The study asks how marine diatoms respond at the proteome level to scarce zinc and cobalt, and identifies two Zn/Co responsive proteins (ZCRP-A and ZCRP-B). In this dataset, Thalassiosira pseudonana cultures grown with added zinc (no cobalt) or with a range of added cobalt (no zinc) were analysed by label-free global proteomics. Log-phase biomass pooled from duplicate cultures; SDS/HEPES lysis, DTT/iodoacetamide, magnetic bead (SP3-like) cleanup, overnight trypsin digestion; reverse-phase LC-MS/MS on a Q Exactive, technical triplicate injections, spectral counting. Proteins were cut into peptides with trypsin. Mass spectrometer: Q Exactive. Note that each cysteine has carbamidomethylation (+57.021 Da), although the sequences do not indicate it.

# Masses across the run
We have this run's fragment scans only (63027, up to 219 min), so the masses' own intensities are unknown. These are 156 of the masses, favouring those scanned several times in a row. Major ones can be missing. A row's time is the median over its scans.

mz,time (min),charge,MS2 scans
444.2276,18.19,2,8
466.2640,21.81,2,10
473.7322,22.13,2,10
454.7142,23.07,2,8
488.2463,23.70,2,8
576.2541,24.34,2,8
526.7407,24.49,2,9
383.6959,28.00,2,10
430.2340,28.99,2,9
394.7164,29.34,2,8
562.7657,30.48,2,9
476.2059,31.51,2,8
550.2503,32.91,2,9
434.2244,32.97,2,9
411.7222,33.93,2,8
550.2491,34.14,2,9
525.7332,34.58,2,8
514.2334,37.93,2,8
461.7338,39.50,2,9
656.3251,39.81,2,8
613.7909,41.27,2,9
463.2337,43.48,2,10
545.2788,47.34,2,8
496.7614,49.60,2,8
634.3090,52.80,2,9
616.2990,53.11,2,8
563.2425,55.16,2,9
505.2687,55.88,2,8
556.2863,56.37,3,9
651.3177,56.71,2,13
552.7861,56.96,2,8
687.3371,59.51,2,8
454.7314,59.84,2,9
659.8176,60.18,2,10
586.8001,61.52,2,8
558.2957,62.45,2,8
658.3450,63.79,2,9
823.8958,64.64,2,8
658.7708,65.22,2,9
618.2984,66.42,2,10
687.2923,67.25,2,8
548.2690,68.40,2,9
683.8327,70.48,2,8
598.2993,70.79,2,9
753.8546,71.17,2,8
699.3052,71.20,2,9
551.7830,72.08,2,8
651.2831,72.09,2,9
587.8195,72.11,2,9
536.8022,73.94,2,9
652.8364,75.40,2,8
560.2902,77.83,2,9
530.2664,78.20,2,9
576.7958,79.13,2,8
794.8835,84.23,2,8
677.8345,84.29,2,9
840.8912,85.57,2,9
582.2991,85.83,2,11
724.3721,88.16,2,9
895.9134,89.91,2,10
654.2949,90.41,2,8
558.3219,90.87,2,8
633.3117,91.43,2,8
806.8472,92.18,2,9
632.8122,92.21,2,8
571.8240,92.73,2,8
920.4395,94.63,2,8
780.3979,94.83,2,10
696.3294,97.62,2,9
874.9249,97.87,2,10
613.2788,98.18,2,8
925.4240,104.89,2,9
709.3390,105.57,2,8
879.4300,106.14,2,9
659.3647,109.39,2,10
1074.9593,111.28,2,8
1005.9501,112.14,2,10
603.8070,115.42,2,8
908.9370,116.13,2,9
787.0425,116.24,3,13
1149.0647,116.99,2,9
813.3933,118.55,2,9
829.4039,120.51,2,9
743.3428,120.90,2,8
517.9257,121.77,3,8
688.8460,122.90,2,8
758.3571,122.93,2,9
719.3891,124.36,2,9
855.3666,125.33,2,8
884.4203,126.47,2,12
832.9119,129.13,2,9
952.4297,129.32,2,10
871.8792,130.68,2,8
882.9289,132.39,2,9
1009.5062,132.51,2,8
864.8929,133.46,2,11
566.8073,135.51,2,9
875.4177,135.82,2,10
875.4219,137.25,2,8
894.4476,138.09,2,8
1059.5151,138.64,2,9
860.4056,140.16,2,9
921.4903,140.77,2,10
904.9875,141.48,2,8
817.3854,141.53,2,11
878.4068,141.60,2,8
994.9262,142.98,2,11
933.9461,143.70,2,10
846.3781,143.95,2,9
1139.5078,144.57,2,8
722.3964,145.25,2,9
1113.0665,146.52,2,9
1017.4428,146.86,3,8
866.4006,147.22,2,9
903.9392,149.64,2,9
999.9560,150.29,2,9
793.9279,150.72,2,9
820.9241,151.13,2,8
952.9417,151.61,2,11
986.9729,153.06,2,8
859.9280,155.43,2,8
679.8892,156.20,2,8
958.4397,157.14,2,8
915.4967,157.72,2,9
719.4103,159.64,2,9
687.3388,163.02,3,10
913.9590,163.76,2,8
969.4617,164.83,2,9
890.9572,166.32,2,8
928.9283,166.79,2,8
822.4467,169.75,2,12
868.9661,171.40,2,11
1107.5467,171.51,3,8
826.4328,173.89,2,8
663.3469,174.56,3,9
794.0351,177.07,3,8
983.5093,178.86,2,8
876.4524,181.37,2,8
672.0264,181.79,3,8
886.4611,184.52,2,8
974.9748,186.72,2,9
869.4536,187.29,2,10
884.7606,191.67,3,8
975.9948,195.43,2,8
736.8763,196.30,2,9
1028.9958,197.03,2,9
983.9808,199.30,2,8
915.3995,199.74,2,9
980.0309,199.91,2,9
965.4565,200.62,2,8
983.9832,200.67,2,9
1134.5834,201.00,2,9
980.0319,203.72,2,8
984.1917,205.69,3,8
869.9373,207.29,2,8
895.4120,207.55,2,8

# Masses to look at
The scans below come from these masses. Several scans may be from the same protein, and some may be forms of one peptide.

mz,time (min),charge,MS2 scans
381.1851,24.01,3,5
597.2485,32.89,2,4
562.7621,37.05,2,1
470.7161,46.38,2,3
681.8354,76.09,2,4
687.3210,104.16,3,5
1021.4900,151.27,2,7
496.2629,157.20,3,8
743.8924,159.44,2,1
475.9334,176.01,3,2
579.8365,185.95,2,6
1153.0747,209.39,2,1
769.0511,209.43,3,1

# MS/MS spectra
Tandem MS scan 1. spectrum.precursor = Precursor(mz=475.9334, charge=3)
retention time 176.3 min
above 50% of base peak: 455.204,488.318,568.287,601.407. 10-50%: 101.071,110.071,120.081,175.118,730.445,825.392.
Suggested sequence: HGPYLQELSLIR
Certainty: 0.99
Source protein: Solute-binding protein family 5 domain-containing protein (THAPSDRAFT_bd938, B8LEL7, Thalassiosira pseudonana)
Assigned peaks: y1 at 175.118 | y4 at 488.318 | y5 at 601.407 | y6 at 730.445 | b4 at 455.204 | b5 at 568.287 | b7 at 825.392 | immonium Q at 101.071 | immonium H at 110.071

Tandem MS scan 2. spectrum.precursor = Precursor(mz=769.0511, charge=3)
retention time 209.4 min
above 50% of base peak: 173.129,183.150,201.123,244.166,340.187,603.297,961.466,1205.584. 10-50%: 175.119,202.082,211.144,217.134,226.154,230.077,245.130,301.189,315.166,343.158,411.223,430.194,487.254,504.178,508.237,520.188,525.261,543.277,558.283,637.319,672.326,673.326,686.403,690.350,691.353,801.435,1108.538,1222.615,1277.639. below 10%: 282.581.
Suggested sequence: TVDNIFPLEAPFCDIDLTPK
Certainty: 0.99
Source protein: Solute-binding protein family 5 domain-containing protein (THAPSDRAFT_bd938, B8LEL7, Thalassiosira pseudonana)
Assigned peaks: y2 at 244.166 | y6 at 686.403 | y7 at 801.435 | y8 at 961.466 | y9 at 1108.538 | y10 at 1205.584 | y10++ at 603.297 | b2 at 201.123 | b4 at 430.194 | b5 at 543.277 | b6 at 690.350 | y2-H2O at 226.154 | b5-H2O at 525.261 | b6-NH3 at 673.326 | a2 at 173.129 | int(PL-CO) at 183.150 | int(DN-CO) at 202.082 | int(PL) at 211.144 | int(FP-CO) at 217.134 | int(DN) at 230.077 | int(FP) at 245.130 | int(PLE) at 340.187 | int(PLEA) at 411.223 | int(FPLE) at 487.254 | int(CDID) at 504.178 | int(PFCD) at 520.188

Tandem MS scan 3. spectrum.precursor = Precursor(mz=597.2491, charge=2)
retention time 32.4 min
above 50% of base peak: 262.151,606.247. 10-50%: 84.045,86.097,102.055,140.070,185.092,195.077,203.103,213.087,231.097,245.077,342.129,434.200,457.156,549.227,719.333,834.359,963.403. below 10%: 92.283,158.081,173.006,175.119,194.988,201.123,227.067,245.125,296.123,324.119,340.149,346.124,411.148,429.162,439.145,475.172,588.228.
Suggested sequence: ETEDLGDGDSR
Certainty: 0.99
Source protein: Solute-binding protein family 5 domain-containing protein (THAPSDRAFT_bd938, B8LEL7, Thalassiosira pseudonana)
Assigned peaks: y1 at 175.119 | y2 at 262.151 | y4 at 434.200 | y5 at 549.227 | y6 at 606.247 | y7 at 719.333 | y8 at 834.359 | y9 at 963.403 | b2 at 231.097 | b4 at 475.172 | y2-NH3 at 245.125 | b2-H2O at 213.087 | b3-H2O at 342.129 | b4-H2O at 457.156 | a1 at 102.055 | a2 at 203.103 | int(ED-H2O) at 227.067 | int(ED) at 245.077 | int(TED) at 346.124 | immonium E-H2O at 84.045 | immonium L/I at 86.097

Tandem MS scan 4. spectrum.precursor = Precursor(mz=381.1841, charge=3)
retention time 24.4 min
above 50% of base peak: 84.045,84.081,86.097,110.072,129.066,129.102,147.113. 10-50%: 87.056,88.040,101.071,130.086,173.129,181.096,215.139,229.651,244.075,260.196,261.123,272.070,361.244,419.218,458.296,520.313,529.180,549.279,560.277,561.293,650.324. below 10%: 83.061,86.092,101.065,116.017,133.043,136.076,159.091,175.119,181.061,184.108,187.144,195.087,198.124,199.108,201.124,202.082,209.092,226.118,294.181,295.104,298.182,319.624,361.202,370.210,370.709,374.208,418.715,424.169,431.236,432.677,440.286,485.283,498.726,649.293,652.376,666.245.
Suggested sequence: QCNSGHPTLK
Certainty: 0.99
Source protein: Solute-binding protein family 5 domain-containing protein (THAPSDRAFT_bd938, B8LEL7, Thalassiosira pseudonana)
Assigned peaks: y1 at 147.113 | y2 at 260.196 | y3 at 361.244 | y4 at 458.296 | y4++ at 229.651 | y5++ at 298.182 | y6 at 652.376 | y7++ at 370.210 | y1-H2O at 129.102 | y1-NH3 at 130.086 | y4-H2O at 440.286 | y7-H2O++ at 361.202 | y8-NH3++ at 418.715 | y9-NH3++ at 498.726 | b2-NH3 at 272.070 | b5-H2O at 529.180 | b6-H2O at 666.245 | b8-H2O++ at 432.677 | a1 at 101.071 | int(PT-H2O) at 181.096 | int(TL-CO) at 187.144 | int(GH) at 195.087 | int(PT) at 199.108 | int(NS) at 202.082 | int(TL) at 215.139 | immonium Q-NH3 at 84.045 | immonium K-NH3 at 84.081 | immonium L/I at 86.097 | immonium N at 87.056 | immonium H at 110.072 | immonium C(cam) at 133.043

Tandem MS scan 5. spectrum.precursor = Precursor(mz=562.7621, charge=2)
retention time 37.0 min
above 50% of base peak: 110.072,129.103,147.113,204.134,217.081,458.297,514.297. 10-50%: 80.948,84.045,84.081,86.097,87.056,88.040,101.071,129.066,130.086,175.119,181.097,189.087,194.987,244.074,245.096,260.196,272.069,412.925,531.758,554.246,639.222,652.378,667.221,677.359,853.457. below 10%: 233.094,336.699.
Relative to scan 4, the neutral mass is about 17.02 Da lighter. The peaks in common include scan 4's y1, y2, y4 and y6.
Suggested sequence: (pyro)-QCNSGHPTLK
Certainty: 0.99
Source protein: Solute-binding protein family 5 domain-containing protein (THAPSDRAFT_bd938, B8LEL7, Thalassiosira pseudonana)
Assigned peaks: y1 at 147.113 | y2 at 260.196 | y4 at 458.297 | y6 at 652.378 | y8 at 853.457 | b2 at 272.069 | b6 at 667.221 | y1-H2O at 129.103 | y1-NH3 at 130.086 | a1 at 84.045 | a2 at 244.074 | p-NH3++ at 554.246 | immonium K-NH3 at 84.081 | immonium L/I at 86.097 | immonium N at 87.056 | immonium Q at 101.071 | immonium H at 110.072

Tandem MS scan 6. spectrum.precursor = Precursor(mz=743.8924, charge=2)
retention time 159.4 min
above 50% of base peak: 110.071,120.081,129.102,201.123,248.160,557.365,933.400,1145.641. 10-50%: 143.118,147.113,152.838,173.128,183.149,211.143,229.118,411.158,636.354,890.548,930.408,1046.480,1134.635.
Suggested sequence: DTHGWYGIPLVTK
Certainty: 0.90
Source protein: Solute-binding protein family 5 domain-containing protein (THAPSDRAFT_bd938, B8LEL7, Thalassiosira pseudonana)
Assigned peaks: y1 at 147.113 | y2 at 248.160 | y5 at 557.365 | b4 at 411.158 | b8 at 930.408 | y1-H2O at 129.102 | immonium H at 110.071

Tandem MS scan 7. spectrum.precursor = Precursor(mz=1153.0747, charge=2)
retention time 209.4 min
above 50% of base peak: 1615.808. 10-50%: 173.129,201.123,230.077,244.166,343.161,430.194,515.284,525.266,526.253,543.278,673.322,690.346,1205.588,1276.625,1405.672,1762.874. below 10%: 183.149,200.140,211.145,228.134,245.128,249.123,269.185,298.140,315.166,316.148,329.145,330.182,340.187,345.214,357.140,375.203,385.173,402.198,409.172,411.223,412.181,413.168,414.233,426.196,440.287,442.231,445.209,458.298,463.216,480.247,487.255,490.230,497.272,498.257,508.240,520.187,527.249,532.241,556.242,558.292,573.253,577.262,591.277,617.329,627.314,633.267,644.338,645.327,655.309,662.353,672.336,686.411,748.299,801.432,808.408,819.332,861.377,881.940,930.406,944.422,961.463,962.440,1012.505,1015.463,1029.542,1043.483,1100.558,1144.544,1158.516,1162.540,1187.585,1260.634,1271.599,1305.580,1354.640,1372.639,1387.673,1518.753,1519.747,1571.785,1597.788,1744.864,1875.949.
The same neutral mass as scan 2, at another charge and at about the same time. Recurring here: scan 2's b4, b5, b6, y2, y6, y7, y8 and y10.
Suggested sequence: TVDNIFPLEAPFCDIDLTPK
Certainty: 0.99
Source protein: Solute-binding protein family 5 domain-containing protein (THAPSDRAFT_bd938, B8LEL7, Thalassiosira pseudonana)
Assigned peaks: y2 at 244.166 | y3 at 345.214 | y4 at 458.298 | y6 at 686.411 | y7 at 801.432 | y8 at 961.463 | y10 at 1205.588 | y11 at 1276.625 | y12 at 1405.672 | y13 at 1518.753 | y14 at 1615.808 | y14++ at 808.408 | y15 at 1762.874 | y15++ at 881.940 | y16 at 1875.949 | b2 at 201.123 | b3 at 316.148 | b4 at 430.194 | b5 at 543.278 | b6 at 690.346 | b10 at 1100.558 | y4-H2O at 440.287 | y10-H2O at 1187.585 | y14-H2O at 1597.788 | y15-H2O at 1744.864 | b3-H2O at 298.140 | b4-H2O at 412.181 | b4-NH3 at 413.168 | b5-H2O at 525.266 | b5-NH3 at 526.253 | b6-H2O at 672.336 | b6-NH3 at 673.322 | b9-NH3 at 1012.505 | a2 at 173.129 | a4 at 402.198 | a5 at 515.284 | a6 at 662.353 | int(PL-CO) at 183.149 | int(NI-CO) at 200.140 | int(PL) at 211.145 | int(NI) at 228.134 | int(DN) at 230.077 | int(FP) at 245.128 | int(VDN) at 329.145 | int(PLE) at 340.187 | int(DNI) at 343.161 | int(NIF) at 375.203 | int(PLEA) at 411.223 | int(VDNI) at 442.231 | int(EAPF) at 445.209 | int(FPLE) at 487.255 | int(DNIF) at 490.230 | int(PFCD) at 520.187 | int(PFCDI) at 633.267 | int(PFCDID) at 748.299 | y13 isotope at 1519.747

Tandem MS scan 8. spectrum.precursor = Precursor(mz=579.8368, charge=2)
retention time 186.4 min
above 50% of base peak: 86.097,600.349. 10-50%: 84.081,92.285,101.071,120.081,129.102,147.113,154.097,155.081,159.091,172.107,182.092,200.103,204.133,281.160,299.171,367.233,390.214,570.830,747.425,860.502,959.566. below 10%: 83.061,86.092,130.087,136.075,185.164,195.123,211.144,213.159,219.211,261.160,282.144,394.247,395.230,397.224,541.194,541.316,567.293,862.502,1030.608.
Suggested sequence: QAVLFPLWGK
Certainty: 0.99
Source protein: Solute-binding protein family 5 domain-containing protein (THAPSDRAFT_bd938, B8LEL7, Thalassiosira pseudonana)
Assigned peaks: y1 at 147.113 | y2 at 204.133 | y3 at 390.214 | y5 at 600.349 | y6 at 747.425 | y7 at 860.502 | y8 at 959.566 | y9 at 1030.608 | b2 at 200.103 | b3 at 299.171 | y1-H2O at 129.102 | y1-NH3 at 130.087 | b2-H2O at 182.092 | b3-H2O at 281.160 | b3-NH3 at 282.144 | b4-H2O at 394.247 | b4-NH3 at 395.230 | b5-H2O at 541.316 | a1 at 101.071 | a2 at 172.107 | p-H2O++ at 570.830 | int(VL-CO) at 185.164 | int(PL) at 211.144 | int(VL) at 213.159 | int(LF) at 261.160 | int(PLW) at 397.224 | immonium K-NH3 at 84.081 | immonium L/I at 86.097 | immonium F at 120.081 | immonium W at 159.091

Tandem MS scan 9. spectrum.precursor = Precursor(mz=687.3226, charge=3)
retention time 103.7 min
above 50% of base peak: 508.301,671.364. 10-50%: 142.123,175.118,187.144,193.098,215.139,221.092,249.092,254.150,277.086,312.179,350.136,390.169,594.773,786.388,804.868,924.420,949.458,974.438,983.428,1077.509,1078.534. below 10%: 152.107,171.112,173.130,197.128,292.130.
Suggested sequence: LTGYEAGYQQYDYPVHR
Certainty: 0.99
Source protein: Solute-binding protein family 5 domain-containing protein (THAPSDRAFT_bd938, B8LEL7, Thalassiosira pseudonana)
Assigned peaks: y1 at 175.118 | y2 at 312.179 | y4 at 508.301 | y5 at 671.364 | y6 at 786.388 | y7 at 949.458 | y8 at 1077.509 | b2 at 215.139 | b9 at 983.428 | y9-NH3++ at 594.773 | y13-NH3++ at 804.868 | b2-H2O at 197.128 | b3-H2O at 254.150 | a2 at 187.144 | int(GY-CO) at 193.098 | int(GY) at 221.092 | int(YQ) at 292.130 | int(GYE) at 350.136

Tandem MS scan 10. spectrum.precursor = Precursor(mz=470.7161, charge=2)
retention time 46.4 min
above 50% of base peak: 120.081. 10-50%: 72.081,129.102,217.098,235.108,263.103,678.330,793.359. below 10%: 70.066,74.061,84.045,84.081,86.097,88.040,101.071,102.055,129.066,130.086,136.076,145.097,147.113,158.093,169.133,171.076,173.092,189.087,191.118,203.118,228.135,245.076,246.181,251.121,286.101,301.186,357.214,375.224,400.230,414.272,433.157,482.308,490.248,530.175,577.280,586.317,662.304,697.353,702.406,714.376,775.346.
Suggested sequence: FDTSDEVK
Certainty: 0.99
Source protein: Solute-binding protein family 5 domain-containing protein (THAPSDRAFT_bd938, B8LEL7, Thalassiosira pseudonana)
Assigned peaks: y1 at 147.113 | y2 at 246.181 | y3 at 375.224 | y4 at 490.248 | y5 at 577.280 | y6 at 678.330 | y7 at 793.359 | b2 at 263.103 | y1-H2O at 129.102 | y1-NH3 at 130.086 | y3-H2O at 357.214 | y7-H2O at 775.346 | a2 at 235.108 | int(TS-H2O) at 171.076 | int(TS) at 189.087 | int(DE) at 245.076 | int(TSDE) at 433.157 | immonium V at 72.081 | immonium T at 74.061 | immonium E-H2O at 84.045 | immonium K-NH3 at 84.081 | immonium D at 88.040 | immonium E at 102.055 | immonium F at 120.081

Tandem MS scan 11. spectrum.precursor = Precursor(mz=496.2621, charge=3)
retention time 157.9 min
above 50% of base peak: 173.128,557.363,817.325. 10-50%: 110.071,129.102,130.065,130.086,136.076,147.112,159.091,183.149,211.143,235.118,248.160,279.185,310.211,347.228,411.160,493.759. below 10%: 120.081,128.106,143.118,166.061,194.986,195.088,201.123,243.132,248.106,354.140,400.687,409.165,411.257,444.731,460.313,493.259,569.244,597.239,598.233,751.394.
Same neutral mass as scan 6, at another charge, but 2 min earlier. The peaks in common include that scan's b4, y1, y2 and y5.
Suggested sequence: DTHGWYGIPLVTK
Certainty: 0.99
Source protein: Solute-binding protein family 5 domain-containing protein (THAPSDRAFT_bd938, B8LEL7, Thalassiosira pseudonana)
Assigned peaks: y1 at 147.112 | y2 at 248.160 | y3 at 347.228 | y4 at 460.313 | y5 at 557.363 | y5++ at 279.185 | b3 at 354.140 | b4 at 411.160 | b5 at 597.239 | b7 at 817.325 | b7++ at 409.165 | y1-H2O at 129.102 | y1-NH3 at 130.086 | a5 at 569.244 | int(VT-CO) at 173.128 | int(IP-CO) at 183.149 | int(HG) at 195.088 | int(VT) at 201.123 | int(IP) at 211.143 | int(PLV) at 310.211 | int(PLVT) at 411.257 | immonium H at 110.071 | immonium Y at 136.076 | immonium W at 159.091

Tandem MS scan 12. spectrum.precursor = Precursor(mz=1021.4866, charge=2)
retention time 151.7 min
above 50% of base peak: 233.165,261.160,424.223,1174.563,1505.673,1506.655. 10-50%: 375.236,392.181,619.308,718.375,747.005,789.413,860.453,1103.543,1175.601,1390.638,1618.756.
Suggested sequence: FIYLDSEAQDAAVEDSIR
Certainty: 0.99
Source protein: Solute-binding protein family 5 domain-containing protein (THAPSDRAFT_bd938, B8LEL7, Thalassiosira pseudonana)
Assigned peaks: y3 at 375.236 | y5 at 619.308 | y6 at 718.375 | y7 at 789.413 | y8 at 860.453 | y10 at 1103.543 | y11 at 1174.563 | y13 at 1390.638 | y14 at 1505.673 | y15 at 1618.756 | b2 at 261.160 | b3 at 424.223 | a2 at 233.165 | int(YLD) at 392.181

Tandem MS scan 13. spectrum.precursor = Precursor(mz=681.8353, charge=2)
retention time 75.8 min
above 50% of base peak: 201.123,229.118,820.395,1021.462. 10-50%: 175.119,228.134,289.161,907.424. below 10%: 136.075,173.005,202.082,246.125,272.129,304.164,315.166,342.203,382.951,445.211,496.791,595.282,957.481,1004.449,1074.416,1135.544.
Suggested sequence: DIINSPQYQER
Certainty: 0.99
Source protein: Solute-binding protein family 5 domain-containing protein (THAPSDRAFT_bd938, B8LEL7, Thalassiosira pseudonana)
Assigned peaks: y1 at 175.119 | y2 at 304.164 | y4 at 595.282 | y6 at 820.395 | y7 at 907.424 | y8 at 1021.462 | b2 at 229.118 | b3 at 342.203 | y7-H2O++ at 445.211 | y8-NH3 at 1004.449 | a2 at 201.123 | int(NS) at 202.082 | int(IN) at 228.134 | int(INS) at 315.166 | immonium Y at 136.075

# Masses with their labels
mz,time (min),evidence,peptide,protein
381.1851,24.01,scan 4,QCNSGHPTLK,Solute-binding protein family 5 domain-containing protein (B8LEL7)
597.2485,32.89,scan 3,ETEDLGDGDSR,Solute-binding protein family 5 domain-containing protein (B8LEL7)
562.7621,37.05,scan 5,(pyro)-QCNSGHPTLK,Solute-binding protein family 5 domain-containing protein (B8LEL7)
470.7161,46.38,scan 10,FDTSDEVK,Solute-binding protein family 5 domain-containing protein (B8LEL7)
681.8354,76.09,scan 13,DIINSPQYQER,Solute-binding protein family 5 domain-containing protein (B8LEL7)
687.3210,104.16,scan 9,LTGYEAGYQQYDYPVHR,Solute-binding protein family 5 domain-containing protein (B8LEL7)
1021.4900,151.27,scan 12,FIYLDSEAQDAAVEDSIR,Solute-binding protein family 5 domain-containing protein (B8LEL7)
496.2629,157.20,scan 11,DTHGWYGIPLVTK,Solute-binding protein family 5 domain-containing protein (B8LEL7)
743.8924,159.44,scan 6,DTHGWYGIPLVTK,Solute-binding protein family 5 domain-containing protein (B8LEL7)
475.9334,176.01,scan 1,HGPYLQELSLIR,Solute-binding protein family 5 domain-containing protein (B8LEL7)
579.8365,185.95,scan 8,QAVLFPLWGK,Solute-binding protein family 5 domain-containing protein (B8LEL7)
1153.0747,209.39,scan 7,TVDNIFPLEAPFCDIDLTPK,Solute-binding protein family 5 domain-containing protein (B8LEL7)
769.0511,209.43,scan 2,TVDNIFPLEAPFCDIDLTPK,Solute-binding protein family 5 domain-containing protein (B8LEL7)

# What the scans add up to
- Scans 1, 2, 3, 4, 5, 6, 7, 8, 9, 10, 11, 12 and 13: 10 peptides of Solute-binding protein family 5 domain-containing protein (THAPSDRAFT_bd938, B8LEL7, Thalassiosira pseudonana). These scans cover residues 30-57, 162-171, 181-197, 308-320, 338-349, 409-419, 446-453, 477-487 and 539-558 of its 624 residues.